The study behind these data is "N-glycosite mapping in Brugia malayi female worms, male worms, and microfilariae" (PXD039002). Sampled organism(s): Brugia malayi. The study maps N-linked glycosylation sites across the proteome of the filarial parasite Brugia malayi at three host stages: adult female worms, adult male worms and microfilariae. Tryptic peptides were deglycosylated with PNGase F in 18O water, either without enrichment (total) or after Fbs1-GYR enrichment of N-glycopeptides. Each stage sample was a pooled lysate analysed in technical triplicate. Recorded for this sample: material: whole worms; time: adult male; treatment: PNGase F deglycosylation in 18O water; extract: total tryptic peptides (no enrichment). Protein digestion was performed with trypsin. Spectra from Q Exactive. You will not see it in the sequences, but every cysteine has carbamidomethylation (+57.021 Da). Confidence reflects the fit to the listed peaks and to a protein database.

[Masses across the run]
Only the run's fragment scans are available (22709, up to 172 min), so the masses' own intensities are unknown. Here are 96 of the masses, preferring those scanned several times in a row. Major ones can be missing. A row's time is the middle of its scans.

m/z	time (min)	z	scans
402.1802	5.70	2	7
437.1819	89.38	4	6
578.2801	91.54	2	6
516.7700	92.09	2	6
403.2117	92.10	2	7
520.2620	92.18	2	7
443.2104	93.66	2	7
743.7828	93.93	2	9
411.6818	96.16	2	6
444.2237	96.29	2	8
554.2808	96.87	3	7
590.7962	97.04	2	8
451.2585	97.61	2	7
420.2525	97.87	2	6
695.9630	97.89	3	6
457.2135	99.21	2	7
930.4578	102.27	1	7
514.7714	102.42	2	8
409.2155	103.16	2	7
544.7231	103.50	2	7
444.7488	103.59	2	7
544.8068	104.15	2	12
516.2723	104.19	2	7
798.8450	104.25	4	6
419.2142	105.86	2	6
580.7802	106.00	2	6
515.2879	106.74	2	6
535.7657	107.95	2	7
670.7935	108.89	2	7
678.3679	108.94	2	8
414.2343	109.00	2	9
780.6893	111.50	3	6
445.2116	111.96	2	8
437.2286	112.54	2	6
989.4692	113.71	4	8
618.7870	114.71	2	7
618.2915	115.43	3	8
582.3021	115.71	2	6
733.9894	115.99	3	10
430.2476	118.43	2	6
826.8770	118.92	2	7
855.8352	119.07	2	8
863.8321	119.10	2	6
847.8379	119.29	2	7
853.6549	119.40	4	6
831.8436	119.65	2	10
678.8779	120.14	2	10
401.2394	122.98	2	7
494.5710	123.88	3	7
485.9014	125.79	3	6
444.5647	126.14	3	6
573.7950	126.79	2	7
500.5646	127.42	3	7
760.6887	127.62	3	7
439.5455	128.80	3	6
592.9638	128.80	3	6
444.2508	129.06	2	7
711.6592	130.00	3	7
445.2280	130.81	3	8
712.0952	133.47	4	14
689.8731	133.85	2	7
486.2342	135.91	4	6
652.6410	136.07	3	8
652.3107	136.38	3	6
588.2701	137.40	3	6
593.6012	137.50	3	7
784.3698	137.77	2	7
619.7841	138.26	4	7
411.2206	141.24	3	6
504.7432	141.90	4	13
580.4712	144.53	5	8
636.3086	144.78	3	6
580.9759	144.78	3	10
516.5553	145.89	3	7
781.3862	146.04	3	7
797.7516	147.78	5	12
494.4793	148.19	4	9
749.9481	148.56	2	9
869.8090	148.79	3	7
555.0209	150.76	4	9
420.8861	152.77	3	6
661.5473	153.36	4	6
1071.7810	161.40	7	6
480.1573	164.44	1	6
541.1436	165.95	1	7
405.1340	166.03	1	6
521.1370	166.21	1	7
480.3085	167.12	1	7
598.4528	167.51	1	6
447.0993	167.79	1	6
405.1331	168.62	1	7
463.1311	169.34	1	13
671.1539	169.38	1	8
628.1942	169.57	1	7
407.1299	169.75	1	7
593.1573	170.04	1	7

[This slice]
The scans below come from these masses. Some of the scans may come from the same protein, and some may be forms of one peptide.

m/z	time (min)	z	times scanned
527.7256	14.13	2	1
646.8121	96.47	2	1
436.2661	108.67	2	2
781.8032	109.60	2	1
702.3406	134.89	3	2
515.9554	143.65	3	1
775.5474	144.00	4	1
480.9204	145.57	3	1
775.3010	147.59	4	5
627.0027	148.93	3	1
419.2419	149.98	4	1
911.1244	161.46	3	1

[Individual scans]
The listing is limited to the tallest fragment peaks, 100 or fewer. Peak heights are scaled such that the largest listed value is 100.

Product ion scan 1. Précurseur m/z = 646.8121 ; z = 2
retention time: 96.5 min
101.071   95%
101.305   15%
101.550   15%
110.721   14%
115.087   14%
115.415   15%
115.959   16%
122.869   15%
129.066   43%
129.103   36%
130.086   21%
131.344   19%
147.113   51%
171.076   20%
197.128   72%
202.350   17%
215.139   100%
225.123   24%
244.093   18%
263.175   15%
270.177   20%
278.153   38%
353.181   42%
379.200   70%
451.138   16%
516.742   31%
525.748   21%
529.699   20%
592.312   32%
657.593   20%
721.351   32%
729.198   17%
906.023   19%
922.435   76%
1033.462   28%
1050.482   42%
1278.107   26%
Peak assignments:
m/z 101.071: imm Q
m/z 129.103: y1-H2O
m/z 130.086: y1-NH3
m/z 147.113: y1
m/z 215.139: a2
m/z 225.123: b2-H2O
m/z 244.093: internal NE
m/z 278.153: y2
m/z 353.181: b3-H2O
m/z 379.200: y3
m/z 516.742: y9-H2O²⁺
m/z 525.748: y9²⁺
m/z 592.312: y5
m/z 721.351: y6
m/z 922.435: y8
m/z 1033.462: y9-NH3
m/z 1050.482: y9
Likeliest peptide: EIQSNENVTMK (secure, 99%)
Source protein: non-specific serine/threonine protein kinase (bma-unc-22, A0A0K0JSP5)

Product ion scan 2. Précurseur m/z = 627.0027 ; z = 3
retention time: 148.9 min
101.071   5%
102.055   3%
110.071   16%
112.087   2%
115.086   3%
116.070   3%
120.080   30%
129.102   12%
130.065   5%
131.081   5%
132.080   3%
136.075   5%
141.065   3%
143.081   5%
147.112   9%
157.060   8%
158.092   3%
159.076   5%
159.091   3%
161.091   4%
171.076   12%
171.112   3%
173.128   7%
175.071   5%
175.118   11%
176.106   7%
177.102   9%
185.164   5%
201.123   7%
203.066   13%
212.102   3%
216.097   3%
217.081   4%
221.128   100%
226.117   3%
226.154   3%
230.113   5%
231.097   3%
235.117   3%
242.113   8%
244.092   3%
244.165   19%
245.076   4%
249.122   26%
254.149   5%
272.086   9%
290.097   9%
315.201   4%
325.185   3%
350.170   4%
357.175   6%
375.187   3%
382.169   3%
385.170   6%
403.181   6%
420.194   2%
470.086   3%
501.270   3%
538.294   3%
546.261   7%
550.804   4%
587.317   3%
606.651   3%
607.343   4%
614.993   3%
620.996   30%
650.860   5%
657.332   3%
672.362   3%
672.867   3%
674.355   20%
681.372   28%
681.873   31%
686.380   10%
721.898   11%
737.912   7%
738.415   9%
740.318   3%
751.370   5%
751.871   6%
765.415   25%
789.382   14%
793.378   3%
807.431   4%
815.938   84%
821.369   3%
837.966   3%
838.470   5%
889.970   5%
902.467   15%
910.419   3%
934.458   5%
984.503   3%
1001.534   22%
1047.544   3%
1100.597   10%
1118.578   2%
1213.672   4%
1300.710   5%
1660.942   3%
Peak assignments:
m/z 101.071: imm Q
m/z 102.055: imm E
m/z 112.087: imm R-NH3
m/z 115.086: internal AA-CO
m/z 120.080: imm F
m/z 131.081: internal SA-CO
m/z 141.065: internal SA-H2O
m/z 143.081: internal AA
m/z 158.092: y1-NH3
m/z 159.076: internal SA
m/z 173.128: internal SL-CO
m/z 175.118: y1
m/z 201.123: internal SL
m/z 212.102: internal SAA-H2O
m/z 216.097: internal NE-CO
m/z 221.128: a2
m/z 230.113: internal SAA
m/z 244.092: internal NE
m/z 249.122: b2
m/z 350.170: b3
m/z 501.270: y8²⁺
m/z 546.261: y4
m/z 550.804: y9²⁺
m/z 607.343: y10²⁺
m/z 620.996: parent-H2O³⁺
m/z 650.860: y11²⁺
m/z 657.332: y5-NH3
m/z 674.355: y5
m/z 686.380: y12²⁺
m/z 721.898: y13²⁺
m/z 765.415: y14²⁺
m/z 789.382: y6
m/z 807.431: y15-NH3²⁺
m/z 815.938: y15²⁺
m/z 902.467: y7
m/z 984.503: y8-NH3
m/z 1001.534: y8
m/z 1100.597: y9
m/z 1300.710: y11
Likeliest peptide: TFTSAASLVVLDKQNER (secure, 99%)
Source protein: non-specific serine/threonine protein kinase (bma-unc-22, A0A0K0JSP5)

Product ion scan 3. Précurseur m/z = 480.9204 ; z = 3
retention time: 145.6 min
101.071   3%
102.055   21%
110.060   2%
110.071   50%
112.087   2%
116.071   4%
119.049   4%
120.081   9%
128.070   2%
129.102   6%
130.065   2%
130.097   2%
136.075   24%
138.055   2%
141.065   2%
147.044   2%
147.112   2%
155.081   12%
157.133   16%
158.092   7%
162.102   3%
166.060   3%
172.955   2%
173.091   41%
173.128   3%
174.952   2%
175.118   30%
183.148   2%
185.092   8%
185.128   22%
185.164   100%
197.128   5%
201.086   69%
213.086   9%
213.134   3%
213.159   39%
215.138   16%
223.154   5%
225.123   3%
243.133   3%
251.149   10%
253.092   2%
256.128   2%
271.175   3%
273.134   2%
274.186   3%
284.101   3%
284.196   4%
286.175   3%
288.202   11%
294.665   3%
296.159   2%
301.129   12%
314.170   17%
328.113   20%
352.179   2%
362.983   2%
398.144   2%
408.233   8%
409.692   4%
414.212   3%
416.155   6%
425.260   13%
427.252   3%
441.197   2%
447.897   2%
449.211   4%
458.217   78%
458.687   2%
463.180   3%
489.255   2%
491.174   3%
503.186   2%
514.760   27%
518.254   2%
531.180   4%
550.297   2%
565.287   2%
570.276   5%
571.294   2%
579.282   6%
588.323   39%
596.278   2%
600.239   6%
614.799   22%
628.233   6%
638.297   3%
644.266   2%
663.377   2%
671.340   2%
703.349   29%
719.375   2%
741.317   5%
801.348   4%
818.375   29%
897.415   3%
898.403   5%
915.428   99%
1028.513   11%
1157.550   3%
Peak assignments:
m/z 102.055: imm E
m/z 110.071: imm H
m/z 112.087: imm R-NH3
m/z 136.075: imm Y
m/z 157.133: internal LA-CO
m/z 158.092: y1-NH3
m/z 173.091: internal AE-CO
m/z 175.118: y1
m/z 185.092: internal PD-CO
m/z 185.128: internal LA
m/z 185.164: a2
m/z 201.086: internal AE
m/z 213.086: internal PD
m/z 213.134: y3²⁺
m/z 213.159: b2
m/z 215.138: internal EL-CO
m/z 223.154: internal HL-CO
m/z 225.123: internal EL-H2O
m/z 243.133: internal EL
m/z 251.149: internal HL
m/z 271.175: y2-NH3
m/z 273.134: internal YH-CO
m/z 284.196: b3
m/z 288.202: y2
m/z 294.665: y4²⁺
m/z 296.159: internal LAE-H2O
m/z 301.129: internal YH
m/z 314.170: internal LAE
m/z 328.113: internal PDD
m/z 352.179: y5²⁺
m/z 408.233: y3-NH3
m/z 409.692: y6²⁺
m/z 414.212: internal YHL
m/z 416.155: internal DYH
m/z 425.260: y3
m/z 427.252: internal LAEL
m/z 441.197: internal LPDD
m/z 447.897: y11³⁺
m/z 449.211: y7-H2O²⁺
m/z 458.217: y7²⁺
m/z 491.174: internal PDDY
m/z 514.760: y8²⁺
m/z 531.180: internal DDYH
m/z 570.276: y9-H2O²⁺
m/z 571.294: y4-NH3
m/z 579.282: y9²⁺
m/z 588.323: y4
m/z 614.799: y10²⁺
m/z 628.233: internal PDDYH
m/z 671.340: y11²⁺
m/z 703.349: y5
m/z 741.317: internal PDDYHL
m/z 801.348: y6-NH3
m/z 818.375: y6
m/z 897.415: y7-H2O
m/z 898.403: y7-NH3
m/z 915.428: y7
m/z 1028.513: y8
m/z 1157.550: y9
Likeliest peptide: VLAELPDDYHLR (secure, 99%)
Source protein: Bm6811 (Bm6811, A0A0J9Y0U2)

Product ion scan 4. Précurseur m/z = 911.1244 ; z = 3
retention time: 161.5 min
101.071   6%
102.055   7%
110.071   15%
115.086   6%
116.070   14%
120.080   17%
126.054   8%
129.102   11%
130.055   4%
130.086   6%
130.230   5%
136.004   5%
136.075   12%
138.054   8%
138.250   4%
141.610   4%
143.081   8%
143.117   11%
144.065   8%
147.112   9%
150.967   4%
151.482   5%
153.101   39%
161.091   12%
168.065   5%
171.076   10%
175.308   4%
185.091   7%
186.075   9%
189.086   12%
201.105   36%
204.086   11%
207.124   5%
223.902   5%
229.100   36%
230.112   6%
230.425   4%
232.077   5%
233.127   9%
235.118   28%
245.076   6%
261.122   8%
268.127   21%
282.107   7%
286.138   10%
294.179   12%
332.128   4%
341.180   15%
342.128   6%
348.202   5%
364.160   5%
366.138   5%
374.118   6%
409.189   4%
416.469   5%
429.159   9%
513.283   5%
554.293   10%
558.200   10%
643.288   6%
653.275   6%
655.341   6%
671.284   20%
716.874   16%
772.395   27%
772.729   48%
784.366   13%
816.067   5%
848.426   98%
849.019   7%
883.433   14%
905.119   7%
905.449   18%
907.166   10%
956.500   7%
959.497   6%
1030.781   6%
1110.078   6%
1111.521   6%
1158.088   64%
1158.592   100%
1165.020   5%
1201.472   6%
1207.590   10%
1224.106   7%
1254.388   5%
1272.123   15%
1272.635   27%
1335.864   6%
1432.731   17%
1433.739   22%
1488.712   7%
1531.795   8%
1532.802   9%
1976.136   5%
Peak assignments:
m/z 102.055: imm E
m/z 110.071: imm H
m/z 120.080: imm F
m/z 129.102: y1-H2O
m/z 130.086: y1-NH3
m/z 136.075: imm Y
m/z 147.112: y1
m/z 161.091: a2
m/z 171.076: b2-H2O
m/z 189.086: b2
m/z 268.127: b3-H2O
m/z 286.138: b3
m/z 294.179: y2
m/z 364.160: internal PHE
m/z 374.118: internal DEE
m/z 429.159: internal PSDE
m/z 554.293: y4
m/z 558.200: internal PSDEE
m/z 655.341: y5
m/z 671.284: internal PSDEEL
m/z 716.874: y12²⁺
m/z 848.426: y22³⁺
m/z 905.119: parent-H2O³⁺
m/z 905.449: parent-NH3³⁺
m/z 956.500: y8
m/z 1158.088: y20²⁺
m/z 1158.592: y20²⁺ 13C
m/z 1272.123: y22²⁺
m/z 1272.635: y22²⁺ 13C
m/z 1432.731: y12
m/z 1433.739: y12 13C
m/z 1531.795: y13
m/z 1532.802: y13 13C
Likeliest peptide: STPMPSDEELIVPHEITLSTPYFK (probable, 90%)
Source protein: Bm6811 (Bm6811, A0A0J9Y0U2)

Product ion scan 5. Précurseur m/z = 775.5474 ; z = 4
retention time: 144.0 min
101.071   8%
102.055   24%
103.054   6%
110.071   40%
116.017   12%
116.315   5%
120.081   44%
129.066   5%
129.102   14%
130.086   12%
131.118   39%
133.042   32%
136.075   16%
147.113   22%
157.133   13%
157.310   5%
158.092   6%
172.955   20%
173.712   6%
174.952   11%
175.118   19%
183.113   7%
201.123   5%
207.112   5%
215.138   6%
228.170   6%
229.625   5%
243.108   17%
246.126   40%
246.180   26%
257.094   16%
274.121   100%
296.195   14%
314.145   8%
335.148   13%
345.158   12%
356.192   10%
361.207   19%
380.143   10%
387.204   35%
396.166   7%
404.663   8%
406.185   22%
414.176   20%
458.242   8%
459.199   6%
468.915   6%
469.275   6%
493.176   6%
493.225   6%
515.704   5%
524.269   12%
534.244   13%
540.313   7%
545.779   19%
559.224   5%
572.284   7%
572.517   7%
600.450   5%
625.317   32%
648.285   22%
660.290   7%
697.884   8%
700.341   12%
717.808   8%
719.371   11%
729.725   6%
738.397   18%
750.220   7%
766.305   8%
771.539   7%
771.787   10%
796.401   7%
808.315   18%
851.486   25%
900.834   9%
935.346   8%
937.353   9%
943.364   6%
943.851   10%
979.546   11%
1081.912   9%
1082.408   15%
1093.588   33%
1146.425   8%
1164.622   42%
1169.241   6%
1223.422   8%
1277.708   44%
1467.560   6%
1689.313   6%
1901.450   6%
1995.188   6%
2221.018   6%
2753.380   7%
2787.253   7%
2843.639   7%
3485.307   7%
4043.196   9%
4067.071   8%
Peak assignments:
m/z 101.071: imm Q
m/z 102.055: a1
m/z 110.071: imm H
m/z 120.081: imm F
m/z 133.042: imm C(cam)
m/z 136.075: imm Y
m/z 158.092: y1-NH3
m/z 175.118: y1
m/z 314.145: internal NQA
m/z 335.148: y2
m/z 396.166: b3-H2O
m/z 404.663: y6²⁺
m/z 406.185: y3
m/z 414.176: b3
m/z 534.244: y4
m/z 559.224: b4-H2O
m/z 648.285: y5
m/z 808.315: y6
m/z 935.346: b16-NH3²⁺
m/z 937.353: y7
m/z 943.851: b16²⁺
m/z 1081.912: b18²⁺
m/z 1082.408: b18²⁺ 13C
m/z 1146.425: b19²⁺
Likeliest peptide: EFHYGGCEGN[Deamidated]DNRFDSFEECNQACR (uncertain, 45%) / EFHYGGCEGNDN[Deamidated]RFDSFEECNQACR (outside chance, 35%)
Source protein: BPTI/Kunitz inhibitor domain-containing protein (Bm18146, A0A4E9FY93), if the peptide is right

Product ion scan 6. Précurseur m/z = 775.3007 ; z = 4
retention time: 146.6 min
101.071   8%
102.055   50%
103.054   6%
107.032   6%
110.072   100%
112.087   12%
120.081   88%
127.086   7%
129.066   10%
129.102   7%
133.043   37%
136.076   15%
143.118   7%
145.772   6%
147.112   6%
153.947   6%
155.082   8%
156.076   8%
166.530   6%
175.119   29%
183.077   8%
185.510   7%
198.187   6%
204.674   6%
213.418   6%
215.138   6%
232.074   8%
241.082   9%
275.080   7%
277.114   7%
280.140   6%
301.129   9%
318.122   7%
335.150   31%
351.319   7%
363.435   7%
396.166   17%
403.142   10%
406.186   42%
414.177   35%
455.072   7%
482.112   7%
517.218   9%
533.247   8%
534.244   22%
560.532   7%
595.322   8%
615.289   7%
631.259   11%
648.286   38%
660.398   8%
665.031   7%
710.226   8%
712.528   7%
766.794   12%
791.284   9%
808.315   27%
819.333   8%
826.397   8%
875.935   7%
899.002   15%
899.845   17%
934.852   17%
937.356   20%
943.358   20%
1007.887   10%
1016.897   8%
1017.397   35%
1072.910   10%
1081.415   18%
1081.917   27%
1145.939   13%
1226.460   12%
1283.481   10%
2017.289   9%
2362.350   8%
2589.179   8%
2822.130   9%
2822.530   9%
Peak assignments:
m/z 101.071: imm Q
m/z 102.055: a1
m/z 110.072: imm H
m/z 112.087: imm R-NH3
m/z 120.081: imm F
m/z 133.043: imm C(cam)
m/z 136.076: imm Y
m/z 175.119: y1
m/z 232.074: internal AC
m/z 275.080: internal CN
m/z 277.114: b2
m/z 301.129: internal HY
m/z 318.122: y2-NH3
m/z 335.150: y2
m/z 396.166: b3-H2O
m/z 406.186: y3
m/z 414.177: b3
m/z 517.218: y4-NH3
m/z 533.247: internal DNRF
m/z 534.244: y4
m/z 631.259: y5-NH3
m/z 648.286: y5
m/z 791.284: y6-NH3
m/z 808.315: y6
m/z 899.845: b15²⁺
m/z 934.852: b16-NH3²⁺
m/z 937.356: y7
m/z 943.358: b16²⁺
m/z 1007.887: b17-H2O²⁺
m/z 1016.897: b17²⁺
m/z 1072.910: b18-NH3²⁺
m/z 1081.415: b18²⁺
m/z 1081.917: b18²⁺ 13C
m/z 1145.939: b19²⁺
m/z 1283.481: y10-NH3
Likeliest peptide: EFHYGGCEGNDNRFDSFEECNQACR (secure, 99%)
Source protein: BPTI/Kunitz inhibitor domain-containing protein (Bm18146, A0A4E9FY93)

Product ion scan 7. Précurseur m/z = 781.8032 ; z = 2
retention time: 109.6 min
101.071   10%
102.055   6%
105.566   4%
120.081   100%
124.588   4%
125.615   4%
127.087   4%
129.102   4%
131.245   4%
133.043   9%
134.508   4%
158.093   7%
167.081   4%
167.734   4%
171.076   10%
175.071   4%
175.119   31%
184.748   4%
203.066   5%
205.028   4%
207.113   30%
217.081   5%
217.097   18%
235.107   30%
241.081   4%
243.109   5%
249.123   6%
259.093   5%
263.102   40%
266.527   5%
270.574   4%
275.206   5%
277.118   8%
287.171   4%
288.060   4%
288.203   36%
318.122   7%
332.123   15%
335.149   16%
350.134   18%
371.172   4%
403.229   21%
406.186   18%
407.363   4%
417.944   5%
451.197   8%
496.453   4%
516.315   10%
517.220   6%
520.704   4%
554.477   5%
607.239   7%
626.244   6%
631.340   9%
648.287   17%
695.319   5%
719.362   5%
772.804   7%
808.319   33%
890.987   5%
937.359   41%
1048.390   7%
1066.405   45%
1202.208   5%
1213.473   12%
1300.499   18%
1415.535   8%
Relative to scan 6, this peptide measures about 1535.58 Da lighter. The peaks in common include that scan's y1, y2, y3, y5, y6 and y7.
Peak assignments:
m/z 101.071: imm Q
m/z 102.055: imm E
m/z 120.081: imm F
m/z 133.043: imm C(cam)
m/z 158.093: y1-NH3
m/z 175.071: internal DS-CO
m/z 175.119: y1
m/z 203.066: internal DS
m/z 235.107: a2
m/z 241.081: internal EE-H2O
m/z 243.109: internal NQ
m/z 249.123: internal FE-CO
m/z 259.093: internal EE
m/z 263.102: b2
m/z 277.118: internal FE
m/z 318.122: y2-NH3
m/z 332.123: b3-H2O
m/z 335.149: y2
m/z 350.134: b3
m/z 406.186: y3
m/z 517.220: y4-NH3
m/z 607.239: y9²⁺
m/z 626.244: b5
m/z 648.287: y5
m/z 772.804: parent-H2O²⁺
m/z 808.319: y6
m/z 937.359: y7
m/z 1048.390: y8-H2O
m/z 1066.405: y8
m/z 1213.473: y9
m/z 1300.499: y10
m/z 1415.535: y11
Likeliest peptide: FDSFEECNQACR (secure, 99%)
Source protein: BPTI/Kunitz inhibitor domain-containing protein (Bm18146, A0A4E9FY93)

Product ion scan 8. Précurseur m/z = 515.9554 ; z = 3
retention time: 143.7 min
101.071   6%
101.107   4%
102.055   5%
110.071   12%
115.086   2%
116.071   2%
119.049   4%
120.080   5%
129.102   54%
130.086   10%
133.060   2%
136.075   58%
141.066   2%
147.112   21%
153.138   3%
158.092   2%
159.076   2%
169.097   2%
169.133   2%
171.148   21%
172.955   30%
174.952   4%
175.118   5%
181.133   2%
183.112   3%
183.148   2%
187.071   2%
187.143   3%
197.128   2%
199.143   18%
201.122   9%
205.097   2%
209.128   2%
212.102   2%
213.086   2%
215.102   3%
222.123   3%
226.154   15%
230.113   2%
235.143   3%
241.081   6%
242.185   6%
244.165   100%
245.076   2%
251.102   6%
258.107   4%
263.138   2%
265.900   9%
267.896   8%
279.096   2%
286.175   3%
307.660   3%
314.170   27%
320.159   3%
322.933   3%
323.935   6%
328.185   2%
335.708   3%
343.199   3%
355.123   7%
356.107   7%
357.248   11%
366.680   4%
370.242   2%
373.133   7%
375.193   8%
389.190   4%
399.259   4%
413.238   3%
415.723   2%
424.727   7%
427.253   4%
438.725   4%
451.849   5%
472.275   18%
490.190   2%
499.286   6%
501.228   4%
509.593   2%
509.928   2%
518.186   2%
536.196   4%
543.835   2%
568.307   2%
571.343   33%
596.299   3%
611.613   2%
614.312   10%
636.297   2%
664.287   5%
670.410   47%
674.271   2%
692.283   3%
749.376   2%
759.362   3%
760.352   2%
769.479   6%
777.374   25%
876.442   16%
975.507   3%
Peak assignments:
m/z 101.071: imm Q
m/z 101.107: imm K
m/z 102.055: imm E
m/z 129.102: y1-H2O
m/z 130.086: y1-NH3
m/z 136.075: imm Y
m/z 147.112: y1
m/z 171.148: internal VV-CO
m/z 199.143: internal VV
m/z 215.102: internal VD
m/z 226.154: y2-H2O
m/z 230.113: internal QE-CO
m/z 235.143: internal YV-CO
m/z 242.185: b2
m/z 244.165: y2
m/z 245.076: internal ED
m/z 251.102: internal DY-CO
m/z 258.107: internal QE
m/z 263.138: internal YV
m/z 279.096: internal DY
m/z 286.175: y5²⁺
m/z 307.660: b5²⁺
m/z 314.170: internal VVD
m/z 328.185: internal VDI
m/z 335.708: y6²⁺
m/z 355.123: internal QED-H2O
m/z 357.248: y3
m/z 370.242: b3
m/z 373.133: internal QED
m/z 389.190: b6²⁺
m/z 413.238: internal VVVD
m/z 427.253: internal VVDI
m/z 438.725: b7²⁺
m/z 472.275: y4
m/z 499.286: b4
m/z 501.228: internal KQED
m/z 536.196: internal QEDY
m/z 571.343: y5
m/z 596.299: b5-H2O
m/z 614.312: b5
m/z 670.410: y6
m/z 749.376: a6
m/z 759.362: b6-H2O
m/z 760.352: b6-NH3
m/z 769.479: y7
m/z 777.374: b6
m/z 876.442: b7
m/z 975.507: b8
Likeliest peptide: LKQEDYVVVDIPK (secure, 99%)
Source protein: BMA-MEV-1 (bma-mev-1, A0A0K0JJQ0)

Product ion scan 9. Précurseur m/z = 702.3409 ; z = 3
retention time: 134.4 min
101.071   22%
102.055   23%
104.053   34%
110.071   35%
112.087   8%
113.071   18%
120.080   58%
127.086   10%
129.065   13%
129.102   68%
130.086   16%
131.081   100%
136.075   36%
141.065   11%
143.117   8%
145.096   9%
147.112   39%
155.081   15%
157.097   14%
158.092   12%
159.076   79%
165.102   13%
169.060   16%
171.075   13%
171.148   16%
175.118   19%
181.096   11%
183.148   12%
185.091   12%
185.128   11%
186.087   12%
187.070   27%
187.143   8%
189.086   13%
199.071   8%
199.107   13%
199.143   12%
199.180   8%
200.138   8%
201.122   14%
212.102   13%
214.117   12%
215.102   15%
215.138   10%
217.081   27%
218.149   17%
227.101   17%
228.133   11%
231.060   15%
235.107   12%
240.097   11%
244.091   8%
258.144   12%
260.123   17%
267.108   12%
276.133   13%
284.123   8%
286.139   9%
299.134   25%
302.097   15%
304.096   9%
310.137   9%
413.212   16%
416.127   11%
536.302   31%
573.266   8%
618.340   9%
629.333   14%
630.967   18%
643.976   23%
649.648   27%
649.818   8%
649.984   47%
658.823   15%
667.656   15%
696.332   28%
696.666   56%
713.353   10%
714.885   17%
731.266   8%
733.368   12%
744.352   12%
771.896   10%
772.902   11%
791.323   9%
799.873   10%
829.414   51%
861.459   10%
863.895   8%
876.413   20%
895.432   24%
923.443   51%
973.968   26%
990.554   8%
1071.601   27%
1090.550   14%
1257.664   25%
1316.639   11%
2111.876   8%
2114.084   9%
Peak assignments:
m/z 102.055: imm E
m/z 104.053: imm M
m/z 129.102: y1-H2O
m/z 130.086: y1-NH3
m/z 131.081: a2
m/z 141.065: b2-H2O
m/z 147.112: y1
m/z 159.076: b2
m/z 200.138: y2-H2O
m/z 201.122: y2-NH3
m/z 218.149: y2
m/z 228.133: internal AVG
m/z 260.123: b3
m/z 284.123: internal GEP
m/z 286.139: internal DAV
m/z 299.134: b4-H2O
m/z 302.097: internal DDA
m/z 304.096: internal GMD
m/z 536.302: y10²⁺
m/z 618.340: y6
m/z 629.333: y12²⁺
m/z 649.648: y19³⁺
m/z 649.984: y19³⁺ 13C
m/z 696.332: parent-H2O³⁺
m/z 696.666: parent-NH3³⁺
m/z 731.266: b8-H2O
m/z 733.368: y7
m/z 771.896: y15²⁺
m/z 829.414: y16²⁺
m/z 861.459: y8
m/z 923.443: y18²⁺
m/z 973.968: y19²⁺
m/z 1071.601: y10
m/z 1257.664: y12
Likeliest peptide: SATGMDDAVGEPLKN[Deamidated]GELTAK (secure, 99%)
Source protein: non-specific serine/threonine protein kinase (bma-unc-22, A0A0K0JSP5)

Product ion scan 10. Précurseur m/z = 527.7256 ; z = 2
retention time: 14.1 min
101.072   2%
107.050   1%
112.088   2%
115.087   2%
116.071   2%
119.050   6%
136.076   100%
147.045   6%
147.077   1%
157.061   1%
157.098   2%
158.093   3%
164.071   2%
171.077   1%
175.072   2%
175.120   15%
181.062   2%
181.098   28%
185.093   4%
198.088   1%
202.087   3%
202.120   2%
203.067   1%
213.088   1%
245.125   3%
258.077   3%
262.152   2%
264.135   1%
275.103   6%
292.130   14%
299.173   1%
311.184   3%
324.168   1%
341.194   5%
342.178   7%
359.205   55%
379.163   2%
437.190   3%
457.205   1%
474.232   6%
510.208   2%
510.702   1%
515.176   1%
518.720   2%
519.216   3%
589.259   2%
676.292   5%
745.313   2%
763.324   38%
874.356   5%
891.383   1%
Peak assignments:
m/z 101.072: imm Q
m/z 112.088: imm R-NH3
m/z 136.076: imm Y
m/z 147.077: internal SS-CO
m/z 157.061: internal SS-H2O
m/z 157.098: internal PS-CO
m/z 158.093: y1-NH3
m/z 175.072: internal SS
m/z 175.120: y1
m/z 185.093: internal PS
m/z 203.067: internal SD
m/z 213.088: internal DP
m/z 245.125: y2-NH3
m/z 262.152: y2
m/z 264.135: a2
m/z 275.103: b2-NH3
m/z 292.130: b2
m/z 341.194: y3-H2O
m/z 342.178: y3-NH3
m/z 359.205: y3
m/z 379.163: b3
m/z 437.190: y8-H2O²⁺
m/z 457.205: y4-NH3
m/z 474.232: y4
m/z 518.720: parent-H2O²⁺
m/z 519.216: parent-NH3²⁺
m/z 589.259: y5
m/z 676.292: y6
m/z 745.313: y7-H2O
m/z 763.324: y7
m/z 874.356: y8-NH3
m/z 891.383: y8
Likeliest peptide: YQSSDDPSR (secure, 99%)
Source protein: BPTI/Kunitz inhibitor domain-containing protein (Bm18146, A0A4E9FY93)

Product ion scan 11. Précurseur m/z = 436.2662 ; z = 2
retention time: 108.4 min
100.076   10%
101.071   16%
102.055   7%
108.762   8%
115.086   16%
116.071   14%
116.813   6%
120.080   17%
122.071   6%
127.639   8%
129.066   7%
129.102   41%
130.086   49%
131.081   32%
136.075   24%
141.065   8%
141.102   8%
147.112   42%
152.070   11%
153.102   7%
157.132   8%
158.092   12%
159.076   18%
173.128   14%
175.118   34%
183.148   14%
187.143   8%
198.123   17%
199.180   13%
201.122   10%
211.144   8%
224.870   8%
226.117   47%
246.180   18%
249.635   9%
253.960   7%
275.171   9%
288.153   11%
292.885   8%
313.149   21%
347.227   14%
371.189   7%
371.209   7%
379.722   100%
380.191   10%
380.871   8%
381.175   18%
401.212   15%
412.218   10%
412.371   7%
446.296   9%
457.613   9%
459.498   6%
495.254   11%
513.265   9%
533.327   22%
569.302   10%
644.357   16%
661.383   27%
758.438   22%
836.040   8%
Peak assignments:
m/z 101.071: imm Q
m/z 129.102: y1-H2O
m/z 130.086: y1-NH3
m/z 147.112: y1
m/z 183.148: a2
m/z 211.144: b2
m/z 246.180: y2
m/z 288.153: internal SVT
m/z 313.149: internal PQS
m/z 347.227: y3
m/z 371.209: y7-NH3²⁺
m/z 379.722: y7²⁺
m/z 412.218: internal PQSV
m/z 446.296: y4
m/z 513.265: internal PQSVT
m/z 533.327: y5
m/z 644.357: y6-NH3
m/z 661.383: y6
m/z 758.438: y7
Likeliest peptide: LPQSVTVK (secure, 99%)
Source protein: non-specific serine/threonine protein kinase (bma-unc-22, A0A0K0JSP5)

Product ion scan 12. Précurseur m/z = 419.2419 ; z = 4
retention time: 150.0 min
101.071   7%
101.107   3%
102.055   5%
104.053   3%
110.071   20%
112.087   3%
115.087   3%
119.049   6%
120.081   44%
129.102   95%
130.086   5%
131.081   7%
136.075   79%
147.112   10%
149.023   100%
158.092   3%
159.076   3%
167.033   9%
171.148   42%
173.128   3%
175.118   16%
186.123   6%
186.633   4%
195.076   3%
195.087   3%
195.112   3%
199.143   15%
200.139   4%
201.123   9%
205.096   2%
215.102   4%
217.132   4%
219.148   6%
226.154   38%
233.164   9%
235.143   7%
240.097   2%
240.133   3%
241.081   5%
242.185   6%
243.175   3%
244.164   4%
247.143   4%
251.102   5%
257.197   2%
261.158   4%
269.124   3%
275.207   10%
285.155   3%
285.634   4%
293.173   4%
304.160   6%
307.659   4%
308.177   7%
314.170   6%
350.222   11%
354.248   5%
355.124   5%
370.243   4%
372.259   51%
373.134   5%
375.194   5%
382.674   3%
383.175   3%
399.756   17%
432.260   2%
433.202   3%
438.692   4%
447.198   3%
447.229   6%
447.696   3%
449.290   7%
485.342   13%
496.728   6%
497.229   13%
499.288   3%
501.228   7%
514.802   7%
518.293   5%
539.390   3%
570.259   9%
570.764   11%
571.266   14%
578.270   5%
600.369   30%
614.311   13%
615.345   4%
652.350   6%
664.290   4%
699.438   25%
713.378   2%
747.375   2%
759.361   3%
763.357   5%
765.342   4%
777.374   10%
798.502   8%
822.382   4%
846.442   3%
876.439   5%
Against scan 8, the neutral mass is about 128.09 Da heavier. Shared peaks include scan 8's b2, b3, b4, b5, b5²⁺, b6, b7 and y1. Moved by the same mass, divided by the ion's charge: scan 8's y2 to 372.259 (y3 here), y3 to 485.342 (y4 here), y4 to 600.369 (y5 here), y5 to 699.438 (y6 here), y5²⁺ to 350.222 (y6²⁺ here).
Peak assignments:
m/z 101.071: imm Q
m/z 101.107: imm K
m/z 102.055: imm E
m/z 129.102: y1-H2O
m/z 130.086: y1-NH3
m/z 136.075: imm Y
m/z 147.112: y1
m/z 186.633: y3²⁺
m/z 242.185: b2
m/z 243.175: y4²⁺
m/z 257.197: y2-H2O
m/z 275.207: y2
m/z 307.659: b5²⁺
m/z 314.170: internal VVD
m/z 350.222: y6²⁺
m/z 354.248: y3-H2O
m/z 355.124: internal QED-H2O
m/z 370.243: b3
m/z 372.259: y3
m/z 373.134: internal QED
m/z 399.756: y7²⁺
m/z 449.290: y8²⁺
m/z 485.342: y4
m/z 499.288: b4
m/z 501.228: internal KQED
m/z 600.369: y5
m/z 614.311: b5
m/z 699.438: y6
m/z 759.361: b6-H2O
m/z 777.374: b6
m/z 798.502: y7
m/z 876.439: b7
Likeliest peptide: LKQEDYVVVDIPKK (secure, 99%)
Source protein: BMA-MEV-1 (bma-mev-1, A0A0K0JJQ0)

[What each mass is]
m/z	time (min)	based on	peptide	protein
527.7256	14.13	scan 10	YQSSDDPSR	BPTI/Kunitz inhibitor domain-containing protein (A0A4E9FY93)
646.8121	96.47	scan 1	EIQSNENVTMK	bma-unc-22
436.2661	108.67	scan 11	LPQSVTVK	bma-unc-22
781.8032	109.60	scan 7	FDSFEECNQACR	BPTI/Kunitz inhibitor domain-containing protein (A0A4E9FY93)
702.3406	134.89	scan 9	SATGMDDAVGEPLKN[Deamidated]GELTAK	bma-unc-22
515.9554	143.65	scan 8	LKQEDYVVVDIPK	bma-mev-1
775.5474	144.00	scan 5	EFHYGGCEGN[Deamidated]DNRFDSFEECNQACR (only a guess)	BPTI/Kunitz inhibitor domain-containing protein (A0A4E9FY93), if the peptide is right
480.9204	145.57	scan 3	VLAELPDDYHLR	Bm6811 (A0A0J9Y0U2)
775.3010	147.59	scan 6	EFHYGGCEGNDNRFDSFEECNQACR	BPTI/Kunitz inhibitor domain-containing protein (A0A4E9FY93)
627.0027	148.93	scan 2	TFTSAASLVVLDKQNER	bma-unc-22
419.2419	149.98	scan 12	LKQEDYVVVDIPKK	bma-mev-1
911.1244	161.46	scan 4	STPMPSDEELIVPHEITLSTPYFK	Bm6811 (A0A0J9Y0U2)

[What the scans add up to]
- Scans 1, 2, 9 and 11: 4 peptides of non-specific serine/threonine protein kinase (bma-unc-22, A0A0K0JSP5). These scans cover residues 6556-6576, 6647-6657, 6688-6704 and 6709-6716 of its 6796 residues.
- Scans 3 and 4: 2 peptides of Bm6811 (Bm6811, A0A0J9Y0U2). These scans cover residues 5-28 and 155-166 of its 182 residues.
- Scans 6, 7 and 10: 3 peptides of BPTI/Kunitz inhibitor domain-containing protein (Bm18146, A0A4E9FY93). These scans cover residues 36-69 of its 200 residues. Scan 5 may belong here too.
- Scans 8 and 12: 2 peptides of BMA-MEV-1 (bma-mev-1, A0A0K0JJQ0). These scans cover residues 175-188 of its 188 residues.